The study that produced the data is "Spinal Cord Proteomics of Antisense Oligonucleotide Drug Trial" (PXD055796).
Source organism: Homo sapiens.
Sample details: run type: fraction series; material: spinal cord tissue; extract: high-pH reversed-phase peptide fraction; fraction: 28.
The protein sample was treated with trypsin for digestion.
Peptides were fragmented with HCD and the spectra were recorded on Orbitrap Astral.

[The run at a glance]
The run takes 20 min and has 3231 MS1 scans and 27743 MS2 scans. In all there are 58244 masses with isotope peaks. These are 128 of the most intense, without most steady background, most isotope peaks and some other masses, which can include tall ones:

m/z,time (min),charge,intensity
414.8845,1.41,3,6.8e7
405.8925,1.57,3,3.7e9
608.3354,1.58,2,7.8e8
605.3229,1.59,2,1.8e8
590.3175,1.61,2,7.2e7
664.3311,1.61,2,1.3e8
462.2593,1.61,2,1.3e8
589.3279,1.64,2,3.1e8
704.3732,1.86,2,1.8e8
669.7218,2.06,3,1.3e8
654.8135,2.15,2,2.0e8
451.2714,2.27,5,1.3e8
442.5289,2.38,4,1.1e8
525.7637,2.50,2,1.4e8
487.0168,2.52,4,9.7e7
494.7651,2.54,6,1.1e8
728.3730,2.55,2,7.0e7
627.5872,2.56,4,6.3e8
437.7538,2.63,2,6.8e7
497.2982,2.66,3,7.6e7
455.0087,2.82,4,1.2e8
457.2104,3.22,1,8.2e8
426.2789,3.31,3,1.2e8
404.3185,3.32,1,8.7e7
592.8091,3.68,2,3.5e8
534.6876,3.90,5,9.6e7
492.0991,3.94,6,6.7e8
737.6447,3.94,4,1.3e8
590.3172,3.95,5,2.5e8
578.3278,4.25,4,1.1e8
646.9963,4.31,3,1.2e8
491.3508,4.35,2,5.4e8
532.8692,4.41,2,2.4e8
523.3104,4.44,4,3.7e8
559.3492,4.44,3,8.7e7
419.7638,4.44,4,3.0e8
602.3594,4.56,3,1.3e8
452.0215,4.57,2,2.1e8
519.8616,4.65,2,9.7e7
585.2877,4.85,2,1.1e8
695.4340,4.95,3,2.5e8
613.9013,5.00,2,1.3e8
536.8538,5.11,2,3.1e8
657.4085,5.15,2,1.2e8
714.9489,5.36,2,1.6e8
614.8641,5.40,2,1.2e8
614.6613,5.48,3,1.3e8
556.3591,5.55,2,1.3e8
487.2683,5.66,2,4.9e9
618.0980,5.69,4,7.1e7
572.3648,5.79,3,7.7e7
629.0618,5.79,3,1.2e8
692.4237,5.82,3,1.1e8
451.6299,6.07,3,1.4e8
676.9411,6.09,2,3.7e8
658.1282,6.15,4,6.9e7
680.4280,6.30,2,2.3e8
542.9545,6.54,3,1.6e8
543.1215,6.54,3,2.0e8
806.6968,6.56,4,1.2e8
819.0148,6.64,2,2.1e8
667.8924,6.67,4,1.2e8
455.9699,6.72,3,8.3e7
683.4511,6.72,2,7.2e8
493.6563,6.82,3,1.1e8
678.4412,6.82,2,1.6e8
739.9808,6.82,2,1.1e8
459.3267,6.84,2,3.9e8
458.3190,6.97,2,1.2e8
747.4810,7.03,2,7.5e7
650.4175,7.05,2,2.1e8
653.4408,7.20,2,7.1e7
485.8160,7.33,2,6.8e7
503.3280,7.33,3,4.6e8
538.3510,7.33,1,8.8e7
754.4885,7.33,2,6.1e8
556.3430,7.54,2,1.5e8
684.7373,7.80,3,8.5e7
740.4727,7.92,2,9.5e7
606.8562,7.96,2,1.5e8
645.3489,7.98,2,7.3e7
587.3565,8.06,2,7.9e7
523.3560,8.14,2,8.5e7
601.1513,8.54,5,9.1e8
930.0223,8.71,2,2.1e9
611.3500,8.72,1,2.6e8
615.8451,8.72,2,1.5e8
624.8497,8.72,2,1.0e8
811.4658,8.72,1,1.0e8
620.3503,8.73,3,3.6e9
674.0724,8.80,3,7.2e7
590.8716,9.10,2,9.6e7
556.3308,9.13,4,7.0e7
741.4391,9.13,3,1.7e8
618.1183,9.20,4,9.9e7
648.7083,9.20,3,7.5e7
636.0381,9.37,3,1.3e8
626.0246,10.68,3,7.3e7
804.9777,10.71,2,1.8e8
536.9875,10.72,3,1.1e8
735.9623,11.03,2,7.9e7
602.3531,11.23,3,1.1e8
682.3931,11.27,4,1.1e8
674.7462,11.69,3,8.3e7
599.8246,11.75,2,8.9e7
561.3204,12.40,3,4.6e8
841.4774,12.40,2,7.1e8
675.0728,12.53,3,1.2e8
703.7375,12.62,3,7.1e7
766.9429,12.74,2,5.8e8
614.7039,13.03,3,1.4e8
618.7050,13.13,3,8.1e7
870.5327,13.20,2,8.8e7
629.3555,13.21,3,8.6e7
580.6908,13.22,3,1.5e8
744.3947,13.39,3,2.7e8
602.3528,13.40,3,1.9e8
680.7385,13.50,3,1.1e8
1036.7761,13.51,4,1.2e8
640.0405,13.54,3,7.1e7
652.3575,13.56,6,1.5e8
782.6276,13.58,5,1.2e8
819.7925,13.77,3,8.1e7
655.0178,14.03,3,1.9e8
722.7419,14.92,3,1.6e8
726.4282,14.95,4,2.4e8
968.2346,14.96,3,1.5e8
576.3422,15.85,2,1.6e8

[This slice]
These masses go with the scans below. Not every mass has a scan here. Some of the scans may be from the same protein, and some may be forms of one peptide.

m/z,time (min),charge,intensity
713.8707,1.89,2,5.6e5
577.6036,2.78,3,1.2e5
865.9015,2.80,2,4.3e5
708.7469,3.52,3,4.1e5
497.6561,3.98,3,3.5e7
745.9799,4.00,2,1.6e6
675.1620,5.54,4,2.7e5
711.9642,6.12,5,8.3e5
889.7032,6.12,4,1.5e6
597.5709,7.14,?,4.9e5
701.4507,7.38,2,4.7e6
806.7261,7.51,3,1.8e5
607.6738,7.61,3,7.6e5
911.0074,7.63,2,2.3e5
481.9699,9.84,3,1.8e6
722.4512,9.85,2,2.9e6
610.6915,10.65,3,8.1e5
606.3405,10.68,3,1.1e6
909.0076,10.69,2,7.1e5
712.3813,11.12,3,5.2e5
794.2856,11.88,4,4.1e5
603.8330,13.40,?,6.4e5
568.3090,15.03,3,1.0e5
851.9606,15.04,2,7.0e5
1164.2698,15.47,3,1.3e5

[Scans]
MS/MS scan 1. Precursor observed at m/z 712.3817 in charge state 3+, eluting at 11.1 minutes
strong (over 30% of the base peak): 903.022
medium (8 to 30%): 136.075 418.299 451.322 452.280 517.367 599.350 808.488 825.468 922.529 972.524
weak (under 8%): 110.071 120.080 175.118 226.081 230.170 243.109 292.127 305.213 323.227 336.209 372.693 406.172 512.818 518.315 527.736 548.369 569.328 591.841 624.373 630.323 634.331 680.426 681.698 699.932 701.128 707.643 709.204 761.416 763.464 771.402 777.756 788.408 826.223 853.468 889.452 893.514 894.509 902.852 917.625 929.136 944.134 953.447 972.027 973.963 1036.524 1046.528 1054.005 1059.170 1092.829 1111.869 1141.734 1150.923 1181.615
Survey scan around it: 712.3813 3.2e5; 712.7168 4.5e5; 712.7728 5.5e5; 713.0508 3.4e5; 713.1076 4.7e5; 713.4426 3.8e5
Sequence: [TMTpro]-LVYQNIFTAM[Oxidation]QAM[Oxidation]IR
Probability correct: 0.99
Protein: Guanine nucleotide-binding protein G(q) subunit alpha (GNAQ, P50148) (or a close relative)
Peak assignments:
517.367  b2+
418.299  b1+
922.529  b5+
136.075  immonium Y
808.488  b4+
680.426  b3+
1036.524  y9-CH4SO+
889.452  y8-CH4SO+
788.408  y7-CH4SO+
120.080  immonium F
305.213  intact tag
175.118  y1+
406.172  int(YQN)
953.447  y8+
634.331  y5+

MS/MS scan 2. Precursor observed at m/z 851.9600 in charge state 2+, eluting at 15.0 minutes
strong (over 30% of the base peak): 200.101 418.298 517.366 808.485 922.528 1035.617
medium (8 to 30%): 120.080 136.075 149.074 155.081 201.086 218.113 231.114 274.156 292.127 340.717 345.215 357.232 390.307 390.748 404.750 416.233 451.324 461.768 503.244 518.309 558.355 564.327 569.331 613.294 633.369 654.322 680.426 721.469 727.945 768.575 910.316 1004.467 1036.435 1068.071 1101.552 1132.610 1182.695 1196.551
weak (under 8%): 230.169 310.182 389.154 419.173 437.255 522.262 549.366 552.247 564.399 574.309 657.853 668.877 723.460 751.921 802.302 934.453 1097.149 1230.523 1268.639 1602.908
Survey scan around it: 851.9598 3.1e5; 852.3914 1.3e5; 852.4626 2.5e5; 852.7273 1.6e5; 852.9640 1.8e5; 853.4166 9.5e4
Compared with scan 1, this peptide measures about 432.22 Da lighter. Shared peaks include that scan's b1+, b2+, b3+, b4+ and b5+.
Sequence: [TMTpro]-LVYQNIFTAMQA
Probability correct: 0.99
Protein: Guanine nucleotide-binding protein G(q) subunit alpha (GNAQ, P50148) (or a close relative)
Peak assignments:
517.366  b2+
922.528  b5+
808.485  b4+
200.101  y2-H2O+
1035.617  b6+
418.298  b1+
120.080  immonium F
201.086  y2-NH3+
680.426  b3+
390.307  a1+
292.127  int(YQ)
218.113  y2+
136.075  immonium Y

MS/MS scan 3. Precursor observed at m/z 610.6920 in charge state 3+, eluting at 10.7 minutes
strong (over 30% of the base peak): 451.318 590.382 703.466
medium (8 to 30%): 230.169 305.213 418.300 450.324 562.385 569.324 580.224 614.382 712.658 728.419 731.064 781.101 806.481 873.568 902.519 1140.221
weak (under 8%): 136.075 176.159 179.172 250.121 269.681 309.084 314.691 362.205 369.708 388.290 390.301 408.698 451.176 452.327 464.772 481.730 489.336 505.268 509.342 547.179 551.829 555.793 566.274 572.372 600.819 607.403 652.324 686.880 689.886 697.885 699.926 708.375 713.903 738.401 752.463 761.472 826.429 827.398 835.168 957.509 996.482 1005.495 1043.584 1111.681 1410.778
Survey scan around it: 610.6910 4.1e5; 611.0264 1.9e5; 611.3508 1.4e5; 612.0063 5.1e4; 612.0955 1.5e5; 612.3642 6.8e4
Sequence: [TMTpro]-LTALLGNDNYK[TMTpro]
Probability correct: 0.99
Protein: Kinesin-associated protein 3 (KIFAP3, Q92845)
Peak assignments:
703.466  b4+
590.382  b3+
451.318  y1+
614.382  y2+
728.419  y3+
305.213  intact tag
562.385  a3+
873.568  b6+
418.300  b1+
136.075  immonium Y
697.885  y10-H2O++
572.372  b3-H2O+
555.793  y7-NH3++
390.301  a1+
957.509  y5+
826.429  y4-NH3+

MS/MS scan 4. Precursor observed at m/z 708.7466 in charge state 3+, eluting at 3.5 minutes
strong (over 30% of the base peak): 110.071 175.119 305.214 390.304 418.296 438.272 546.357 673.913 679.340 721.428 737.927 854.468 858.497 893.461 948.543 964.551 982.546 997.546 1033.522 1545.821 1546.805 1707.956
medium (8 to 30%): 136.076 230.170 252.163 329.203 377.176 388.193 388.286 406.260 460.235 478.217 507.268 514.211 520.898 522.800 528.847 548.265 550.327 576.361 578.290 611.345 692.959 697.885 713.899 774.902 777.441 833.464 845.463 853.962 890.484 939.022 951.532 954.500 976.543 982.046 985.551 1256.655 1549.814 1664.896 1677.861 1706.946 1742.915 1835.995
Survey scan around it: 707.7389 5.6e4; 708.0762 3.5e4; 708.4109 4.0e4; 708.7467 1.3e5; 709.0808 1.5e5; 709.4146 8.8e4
Sequence: [TMTpro]-LPGSK[TMTpro]PASVTSAASSR
Probability correct: 0.90
Protein: Ubiquitin carboxyl-terminal hydrolase 31 (USP31, Q70CQ4)
Peak assignments:
418.296  b1+
305.214  intact tag
390.304  a1+
1033.522  y11+
175.119  y1+
673.913  b8++
1707.956  y15+ 13C
546.357  b5++
679.340  y7+
845.463  y15-NH3++
460.235  y10-NH3++
578.290  y6+
1706.946  y15+
853.962  y15++

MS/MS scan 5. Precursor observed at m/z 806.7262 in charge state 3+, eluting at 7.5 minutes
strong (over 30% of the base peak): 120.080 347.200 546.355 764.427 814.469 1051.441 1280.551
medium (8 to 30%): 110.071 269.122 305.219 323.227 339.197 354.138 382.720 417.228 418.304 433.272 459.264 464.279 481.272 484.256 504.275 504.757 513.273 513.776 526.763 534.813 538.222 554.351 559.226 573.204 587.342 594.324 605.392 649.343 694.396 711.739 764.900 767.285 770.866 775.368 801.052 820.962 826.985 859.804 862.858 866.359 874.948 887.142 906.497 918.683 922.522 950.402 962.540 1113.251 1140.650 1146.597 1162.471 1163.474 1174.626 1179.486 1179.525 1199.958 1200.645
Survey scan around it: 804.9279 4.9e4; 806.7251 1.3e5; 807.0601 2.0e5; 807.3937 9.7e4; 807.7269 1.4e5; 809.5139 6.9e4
Sequence: [TMTpro]-GALM[Oxidation]ANFLTQGQVC[Carbamidomethyl]C[Carbamidomethyl]NGTR
Probability correct: 0.99
Protein: 4-trimethylaminobutyraldehyde dehydrogenase (ALDH9A1, P49189)
Peak assignments:
546.355  b3+
1051.441  y9+
764.427  b5+
1280.551  y11+
120.080  immonium F
814.469  b6-CH4SO+
433.272  b2+
866.359  y7+
767.285  y6+
1179.486  y10+
801.052  p-NH3+++
1163.474  y10-NH3+ 13C
1162.471  y10-NH3+

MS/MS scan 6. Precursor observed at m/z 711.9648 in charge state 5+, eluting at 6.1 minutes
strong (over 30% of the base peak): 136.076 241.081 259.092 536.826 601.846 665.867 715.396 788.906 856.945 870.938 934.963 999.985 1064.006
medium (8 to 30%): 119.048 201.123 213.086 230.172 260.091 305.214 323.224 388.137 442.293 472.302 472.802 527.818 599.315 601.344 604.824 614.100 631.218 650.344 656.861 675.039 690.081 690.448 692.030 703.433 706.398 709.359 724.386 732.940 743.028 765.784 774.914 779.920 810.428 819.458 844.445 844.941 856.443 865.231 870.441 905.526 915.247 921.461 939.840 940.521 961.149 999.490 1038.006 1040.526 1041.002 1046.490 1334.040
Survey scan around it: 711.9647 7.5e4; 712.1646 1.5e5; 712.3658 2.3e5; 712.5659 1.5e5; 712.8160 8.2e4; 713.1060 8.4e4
Sequence: [TMTpro]-VTEGTIREEQEYEEEVEEEPRPAAK[TMTpro]
Probability correct: 0.99
Protein: Band 4.1-like protein 2 (EPB41L2, O43491)
Peak assignments:
788.906  b11++
665.867  y9++
136.076  immonium Y
999.985  b14++ 13C
1064.006  b15++
934.963  b13++
715.396  y10++
536.826  y7++
241.081  int(EE-H2O)
870.938  b12++ 13C
259.092  int(EE)
472.802  y6++ 13C
472.302  y6++
844.941  y12++ 13C
601.344  y8++
870.441  b12++
999.490  b14++
779.920  y11++
1046.490  y15-NH3++
844.445  y12++
905.526  b6+
388.137  int(EEE)
690.448  y4+
656.861  y9-H2O++
724.386  b10++
305.214  intact tag
706.398  y10-H2O++
527.818  y7-H2O++

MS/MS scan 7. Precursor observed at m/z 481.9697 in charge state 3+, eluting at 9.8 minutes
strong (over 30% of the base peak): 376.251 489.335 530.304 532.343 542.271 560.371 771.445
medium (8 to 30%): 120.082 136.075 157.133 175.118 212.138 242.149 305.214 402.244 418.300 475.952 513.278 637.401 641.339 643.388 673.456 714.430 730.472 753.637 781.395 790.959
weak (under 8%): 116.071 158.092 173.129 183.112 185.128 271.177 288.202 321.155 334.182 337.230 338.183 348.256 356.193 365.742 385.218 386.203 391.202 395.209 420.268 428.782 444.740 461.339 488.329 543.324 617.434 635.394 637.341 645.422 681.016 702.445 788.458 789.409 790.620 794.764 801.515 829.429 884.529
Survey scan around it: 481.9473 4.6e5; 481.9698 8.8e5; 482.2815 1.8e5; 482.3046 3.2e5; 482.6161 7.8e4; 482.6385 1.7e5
Sequence: [TMTpro]-ALALGALQNIR
Probability correct: 0.99
Protein: Collagen alpha-1(XII) chain (COL12A1, Q99715)
Peak assignments:
560.371  b3+
771.445  y7+
489.335  b2+
530.304  y4+
376.251  b1+
643.388  y5+
175.118  y1+
305.214  intact tag
730.472  b5+
714.430  y6+
242.149  int(LQ)
513.278  y4-NH3+
157.133  int(LA-CO)
402.244  y3+
673.456  b4+
461.339  a2+
884.529  y8+
801.515  b6+
385.218  y3-NH3+
348.256  a1+
158.092  y1-NH3+
271.177  y2-NH3+
356.193  int(LQN)
288.202  y2+
185.128  int(LA)
Apparently also in the isolation window: [TMTpro]-LNLGTVGFYR [z=3] - y2+ 338.183, b2+ 532.343, y4+ 542.271, y5+ 641.339, b3+ 645.422, b4+ 702.445

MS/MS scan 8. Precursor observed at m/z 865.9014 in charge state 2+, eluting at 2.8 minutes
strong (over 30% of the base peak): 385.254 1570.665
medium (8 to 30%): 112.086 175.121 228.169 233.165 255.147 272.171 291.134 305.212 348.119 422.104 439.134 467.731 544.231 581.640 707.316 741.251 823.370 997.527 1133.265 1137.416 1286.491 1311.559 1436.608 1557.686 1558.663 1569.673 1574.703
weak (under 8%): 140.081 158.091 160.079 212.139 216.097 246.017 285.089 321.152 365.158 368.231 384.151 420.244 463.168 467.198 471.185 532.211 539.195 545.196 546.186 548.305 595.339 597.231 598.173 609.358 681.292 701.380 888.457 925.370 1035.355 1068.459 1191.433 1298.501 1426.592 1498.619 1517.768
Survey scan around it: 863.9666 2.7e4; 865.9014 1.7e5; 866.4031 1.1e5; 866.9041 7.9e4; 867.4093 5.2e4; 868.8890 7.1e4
Sequence: [TMTpro]-DASSQDC[Carbamidomethyl]YDIPR
Probability correct: 0.99
Protein: GRB2-associated-binding protein 1 (GAB1, Q13480)
Peak assignments:
385.254  y3+
255.147  y2-NH3+
823.370  y6+
272.171  y2+
1311.559  y11+
175.121  y1+
305.212  intact tag
112.086  immonium R-NH3
1068.459  b7+
420.244  b1+
158.091  y1-NH3+
368.231  y3-NH3+

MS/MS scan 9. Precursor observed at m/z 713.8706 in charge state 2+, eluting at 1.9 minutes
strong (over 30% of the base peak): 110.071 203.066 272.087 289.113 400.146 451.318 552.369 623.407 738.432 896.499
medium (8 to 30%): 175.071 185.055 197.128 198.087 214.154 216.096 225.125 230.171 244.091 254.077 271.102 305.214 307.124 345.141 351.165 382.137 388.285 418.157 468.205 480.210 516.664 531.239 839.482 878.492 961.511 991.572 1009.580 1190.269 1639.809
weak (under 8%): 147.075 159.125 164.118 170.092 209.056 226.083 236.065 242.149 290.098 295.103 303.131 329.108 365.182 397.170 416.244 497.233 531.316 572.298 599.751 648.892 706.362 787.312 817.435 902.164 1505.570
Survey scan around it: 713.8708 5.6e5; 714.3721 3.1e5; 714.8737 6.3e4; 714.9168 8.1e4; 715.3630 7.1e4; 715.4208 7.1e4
Sequence: DSSQLGTDATK[TMTpro]
Probability correct: 0.99
Protein: Band 4.1-like protein 2 (EPB41L2, O43491)
Peak assignments:
552.369  y2+
451.318  y1+
896.499  y6+
623.407  y3+
272.087  b3-H2O+
203.066  b2+
400.146  b4-H2O+
738.432  y4+
216.096  int(SQ)
175.071  a2+
1009.580  y7+
531.239  b5+
198.087  int(SQ-H2O)
185.055  b2-H2O+
418.157  b4+
839.482  y5+
305.214  intact tag
878.492  y6-H2O+
214.154  int(QL-CO)
991.572  y7-H2O+
345.141  int(GTDA)
290.098  b3+
242.149  int(QL)
787.312  b8-NH3+
303.131  int(SSQ)

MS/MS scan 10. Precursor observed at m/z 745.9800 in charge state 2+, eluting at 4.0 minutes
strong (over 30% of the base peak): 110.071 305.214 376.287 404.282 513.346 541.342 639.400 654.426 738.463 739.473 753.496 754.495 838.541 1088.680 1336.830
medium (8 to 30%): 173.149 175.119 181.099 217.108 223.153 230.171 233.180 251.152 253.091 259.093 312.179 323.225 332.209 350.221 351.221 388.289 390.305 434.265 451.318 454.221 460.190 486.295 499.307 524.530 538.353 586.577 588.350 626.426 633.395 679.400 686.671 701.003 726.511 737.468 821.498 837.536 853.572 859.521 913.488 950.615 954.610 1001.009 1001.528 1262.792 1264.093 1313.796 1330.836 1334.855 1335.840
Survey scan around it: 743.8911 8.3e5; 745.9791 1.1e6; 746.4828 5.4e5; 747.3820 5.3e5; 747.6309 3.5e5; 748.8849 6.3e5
Sequence: [TMTpro]-VHIVVTSK[TMTpro]
Probability correct: 0.99
Protein: Collagen alpha-1(XII) chain (COL12A1, Q99715)
Peak assignments:
404.282  b1+
639.400  y3+
541.342  b2+
376.287  a1+
305.214  intact tag
753.496  b4+
654.426  b3+
110.071  immonium H
738.463  y4+
513.346  a2+
538.353  y2+
837.536  y5+
251.152  int(HI)
950.615  y6+
451.318  y1+
350.221  int(HIV)
626.426  a3+
737.468  p-NH3++
223.153  int(HI-CO)

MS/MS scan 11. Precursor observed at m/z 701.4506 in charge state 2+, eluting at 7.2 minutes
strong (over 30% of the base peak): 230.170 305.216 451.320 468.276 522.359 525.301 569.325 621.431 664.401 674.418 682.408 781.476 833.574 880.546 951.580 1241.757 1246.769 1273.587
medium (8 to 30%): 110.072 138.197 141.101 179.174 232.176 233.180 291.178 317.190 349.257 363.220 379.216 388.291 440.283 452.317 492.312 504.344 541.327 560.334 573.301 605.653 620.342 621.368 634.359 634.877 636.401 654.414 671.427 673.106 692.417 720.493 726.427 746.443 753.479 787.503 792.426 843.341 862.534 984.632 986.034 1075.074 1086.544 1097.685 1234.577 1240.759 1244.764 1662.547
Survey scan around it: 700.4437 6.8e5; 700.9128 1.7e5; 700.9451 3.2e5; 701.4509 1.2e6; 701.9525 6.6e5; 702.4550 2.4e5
Sequence: [TMTpro]-YTLVVAK[TMTpro]
Probability correct: 0.99
Protein: Band 4.1-like protein 2 (EPB41L2, O43491)
Peak assignments:
880.546  b5+
781.476  b4+
682.408  b3+
451.320  y1+
522.359  y2+
621.431  y3+
569.325  b2+
468.276  b1+
664.401  b3-H2O+
833.574  y5+
305.216  intact tag
951.580  b6+
440.283  a1+
753.479  a4+
720.493  y4+
654.414  a3+
541.327  a2+
862.534  b5-H2O+
504.344  y2-H2O+

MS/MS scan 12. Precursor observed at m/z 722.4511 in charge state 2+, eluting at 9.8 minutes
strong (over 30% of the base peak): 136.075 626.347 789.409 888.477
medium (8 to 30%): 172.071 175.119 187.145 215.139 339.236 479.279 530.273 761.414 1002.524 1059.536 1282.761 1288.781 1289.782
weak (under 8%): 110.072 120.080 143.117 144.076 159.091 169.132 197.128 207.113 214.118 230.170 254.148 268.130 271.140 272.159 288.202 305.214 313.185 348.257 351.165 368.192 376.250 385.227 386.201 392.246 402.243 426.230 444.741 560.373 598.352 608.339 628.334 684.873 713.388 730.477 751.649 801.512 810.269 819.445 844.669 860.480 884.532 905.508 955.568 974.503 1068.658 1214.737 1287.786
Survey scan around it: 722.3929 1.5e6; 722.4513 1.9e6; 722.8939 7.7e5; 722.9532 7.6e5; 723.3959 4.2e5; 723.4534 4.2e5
The same neutral mass as scan 7, at another charge and at about the same time. Shared peaks include scan 7's b1+, b3+, b5+, b6+, y1+, y2+, y3+ and y8+.
Sequence: [TMTpro]-ALALGALQNIR
Probability correct: 0.90
Protein: Collagen alpha-1(XII) chain (COL12A1, Q99715)
Peak assignments:
175.119  y1+
1068.658  y10+
305.214  intact tag
376.250  b1+
801.512  b6+
955.568  y9+
348.257  a1+
730.477  b5+
884.532  y8+
560.373  b3+
288.202  y2+
402.243  y3+

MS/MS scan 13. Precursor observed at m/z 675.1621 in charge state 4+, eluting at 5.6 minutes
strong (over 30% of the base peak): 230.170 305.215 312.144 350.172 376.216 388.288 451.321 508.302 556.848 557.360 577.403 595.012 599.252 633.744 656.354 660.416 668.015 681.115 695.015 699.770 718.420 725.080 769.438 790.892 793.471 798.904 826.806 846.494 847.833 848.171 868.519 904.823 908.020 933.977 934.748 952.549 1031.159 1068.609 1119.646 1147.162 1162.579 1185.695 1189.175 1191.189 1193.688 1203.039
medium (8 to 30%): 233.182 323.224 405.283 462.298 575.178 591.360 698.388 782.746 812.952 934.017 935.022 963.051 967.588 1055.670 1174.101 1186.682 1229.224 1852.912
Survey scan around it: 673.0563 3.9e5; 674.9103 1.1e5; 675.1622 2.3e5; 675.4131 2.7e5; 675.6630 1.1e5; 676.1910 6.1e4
Sequence: [TMTpro]-SYTLVVAK[TMTpro]DGGDK[TMTpro]K[TMTpro]
Probability correct: 0.90
Protein: Band 4.1-like protein 2 (EPB41L2, O43491)
Peak assignments:
868.519  b5+
656.354  b3+
908.020  b12++
305.215  intact tag
451.321  y1+
769.438  b4+
556.848  y5++
793.471  b9++
967.588  b6+
1055.670  y4+

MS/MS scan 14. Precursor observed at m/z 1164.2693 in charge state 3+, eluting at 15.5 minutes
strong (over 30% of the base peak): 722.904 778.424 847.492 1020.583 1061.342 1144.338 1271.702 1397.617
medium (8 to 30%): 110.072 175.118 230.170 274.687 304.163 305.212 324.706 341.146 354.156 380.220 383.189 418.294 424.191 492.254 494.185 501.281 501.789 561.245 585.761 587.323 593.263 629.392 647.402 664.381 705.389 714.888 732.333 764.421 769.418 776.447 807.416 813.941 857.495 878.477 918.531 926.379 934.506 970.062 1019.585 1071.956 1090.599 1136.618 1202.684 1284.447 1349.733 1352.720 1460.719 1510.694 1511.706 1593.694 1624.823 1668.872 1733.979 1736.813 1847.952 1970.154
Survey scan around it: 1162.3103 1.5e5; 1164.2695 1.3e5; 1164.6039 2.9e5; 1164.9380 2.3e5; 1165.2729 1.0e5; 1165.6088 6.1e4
Sequence: [TMTpro]-LAASEAATAISHQAIQILGGMGYVTEMPAER
Probability correct: 0.99
Protein: Short-chain specific acyl-CoA dehydrogenase, mitochondrial (ACADS, P16219)
Peak assignments:
778.424  b13++
1397.617  y13+
847.492  b6+
934.506  b16++
813.941  b14++
1511.706  y14+ 13C
1510.694  y14+
418.294  b1+
769.418  b13-H2O++
305.212  intact tag
776.447  b5+
1090.599  b9+
304.163  y2+
629.392  b4-H2O+
732.333  y6+
918.531  b7+
705.389  b12-H2O++
175.118  y1+
110.072  immonium H
647.402  b4+
424.191  int(SHQA)
1019.585  b8+

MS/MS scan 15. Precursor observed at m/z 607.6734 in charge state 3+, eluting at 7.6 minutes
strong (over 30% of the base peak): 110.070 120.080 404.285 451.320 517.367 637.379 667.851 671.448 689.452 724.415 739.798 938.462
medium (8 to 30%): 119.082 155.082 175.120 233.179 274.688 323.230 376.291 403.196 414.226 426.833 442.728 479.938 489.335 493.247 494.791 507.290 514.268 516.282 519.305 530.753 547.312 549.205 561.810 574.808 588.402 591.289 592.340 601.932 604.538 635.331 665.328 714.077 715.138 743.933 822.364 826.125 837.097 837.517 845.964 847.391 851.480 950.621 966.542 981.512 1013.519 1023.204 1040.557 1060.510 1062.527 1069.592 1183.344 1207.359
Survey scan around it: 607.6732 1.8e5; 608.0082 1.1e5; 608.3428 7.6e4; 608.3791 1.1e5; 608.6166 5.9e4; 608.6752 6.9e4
Sequence: [TMTpro]-VIATFTC[Carbamidomethyl]SGEK[TMTpro]
Probability correct: 0.99
Protein: 4-trimethylaminobutyraldehyde dehydrogenase (ALDH9A1, P49189)
Peak assignments:
120.080  immonium F
724.415  y4+
689.452  b4+
451.320  y1+
637.379  y3+
404.285  b1+
517.367  b2+
671.448  b4-H2O+
442.728  y5++
588.402  b3+
493.247  y6++
376.291  a1+

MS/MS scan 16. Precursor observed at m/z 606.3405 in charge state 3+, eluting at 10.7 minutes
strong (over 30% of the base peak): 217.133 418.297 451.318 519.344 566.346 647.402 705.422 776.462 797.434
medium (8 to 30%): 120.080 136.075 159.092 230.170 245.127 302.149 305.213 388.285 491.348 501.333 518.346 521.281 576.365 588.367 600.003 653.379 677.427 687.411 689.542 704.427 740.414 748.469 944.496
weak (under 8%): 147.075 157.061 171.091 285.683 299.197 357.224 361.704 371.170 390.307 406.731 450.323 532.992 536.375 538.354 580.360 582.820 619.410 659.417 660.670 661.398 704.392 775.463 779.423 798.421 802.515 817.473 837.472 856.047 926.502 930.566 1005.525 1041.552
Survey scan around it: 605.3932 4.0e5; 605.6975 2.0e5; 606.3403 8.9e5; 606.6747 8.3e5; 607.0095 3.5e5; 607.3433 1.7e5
Sequence: [TMTpro]-ITWAPFGSSDK[TMTpro]
Probability correct: 0.99
Protein: Collagen alpha-1(XII) chain (COL12A1, Q99715)
Peak assignments:
776.462  b4+
217.133  int(PF-CO)
451.318  y1+
519.344  b2+
705.422  b3+
418.297  b1+
797.434  y5+
566.346  y2+
653.379  y3+
687.411  b3-H2O+
302.149  int(PFG)
521.281  y7++
677.427  a3+
120.080  immonium F
245.127  int(PF)
159.092  immonium W
305.213  intact tag
501.333  b2-H2O+
944.496  y6+
748.469  a4+
740.414  y4+
491.348  a2+
390.307  a1+
1041.552  y7+
926.502  y6-H2O+
779.423  y5-H2O+
361.704  y4-H2O++

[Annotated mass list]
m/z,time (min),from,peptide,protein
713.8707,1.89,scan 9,DSSQLGTDATK[TMTpro],EPB41L2
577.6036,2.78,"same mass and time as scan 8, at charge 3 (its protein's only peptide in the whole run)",[TMTpro]-DASSQDC[Carbamidomethyl]YDIPR,GAB1 (rests on one peptide)
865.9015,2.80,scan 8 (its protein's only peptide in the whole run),[TMTpro]-DASSQDC[Carbamidomethyl]YDIPR,GAB1 (rests on one peptide)
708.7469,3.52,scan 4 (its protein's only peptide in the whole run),[TMTpro]-LPGSK[TMTpro]PASVTSAASSR,USP31 (rests on one peptide)
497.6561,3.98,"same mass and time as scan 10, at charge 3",[TMTpro]-VHIVVTSK[TMTpro],COL12A1
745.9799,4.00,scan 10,[TMTpro]-VHIVVTSK[TMTpro],COL12A1
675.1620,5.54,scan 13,[TMTpro]-SYTLVVAK[TMTpro]DGGDK[TMTpro]K[TMTpro],EPB41L2
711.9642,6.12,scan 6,[TMTpro]-VTEGTIREEQEYEEEVEEEPRPAAK[TMTpro],EPB41L2
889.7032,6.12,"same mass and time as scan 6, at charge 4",[TMTpro]-VTEGTIREEQEYEEEVEEEPRPAAK[TMTpro],EPB41L2
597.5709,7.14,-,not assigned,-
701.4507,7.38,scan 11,[TMTpro]-YTLVVAK[TMTpro],EPB41L2
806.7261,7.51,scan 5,[TMTpro]-GALM[Oxidation]ANFLTQGQVC[Carbamidomethyl]C[Carbamidomethyl]NGTR,ALDH9A1
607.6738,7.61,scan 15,[TMTpro]-VIATFTC[Carbamidomethyl]SGEK[TMTpro],ALDH9A1
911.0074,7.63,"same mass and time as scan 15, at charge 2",[TMTpro]-VIATFTC[Carbamidomethyl]SGEK[TMTpro],ALDH9A1
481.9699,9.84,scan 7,[TMTpro]-ALALGALQNIR,COL12A1
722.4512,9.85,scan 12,[TMTpro]-ALALGALQNIR,COL12A1
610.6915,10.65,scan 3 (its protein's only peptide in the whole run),[TMTpro]-LTALLGNDNYK[TMTpro],KIFAP3 (rests on one peptide)
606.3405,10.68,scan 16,[TMTpro]-ITWAPFGSSDK[TMTpro],COL12A1
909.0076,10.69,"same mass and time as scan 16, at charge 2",[TMTpro]-ITWAPFGSSDK[TMTpro],COL12A1
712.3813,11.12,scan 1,[TMTpro]-LVYQNIFTAM[Oxidation]QAM[Oxidation]IR,GNAQ (or a close relative)
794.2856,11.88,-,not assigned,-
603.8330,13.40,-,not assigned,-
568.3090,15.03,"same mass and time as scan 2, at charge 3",[TMTpro]-LVYQNIFTAMQA,GNAQ (or a close relative)
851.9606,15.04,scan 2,[TMTpro]-LVYQNIFTAMQA,GNAQ (or a close relative)
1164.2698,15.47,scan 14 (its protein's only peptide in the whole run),[TMTpro]-LAASEAATAISHQAIQILGGMGYVTEMPAER,ACADS (rests on one peptide)

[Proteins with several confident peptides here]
- Scans 1 and 2: 2 peptides of Guanine nucleotide-binding protein G(q) subunit alpha (GNAQ, P50148). These scans cover residues 78-92 of its 359 residues. Each could also come from a close relative.
- Scans 5 and 15: 2 peptides of 4-trimethylaminobutyraldehyde dehydrogenase (ALDH9A1, P49189). These scans cover residues 39-49 and 275-293 of its 494 residues.
- Scans 6, 9, 11 and 13: 4 peptides of Band 4.1-like protein 2 (EPB41L2, O43491). These scans cover residues 14-24, 87-100 and 762-786 of its 1005 residues.
- Scans 7, 10, 12 and 16: 3 peptides of Collagen alpha-1(XII) chain (COL12A1, Q99715). These scans cover residues 1687-1697, 2385-2395 and 2651-2658 of its 3063 residues.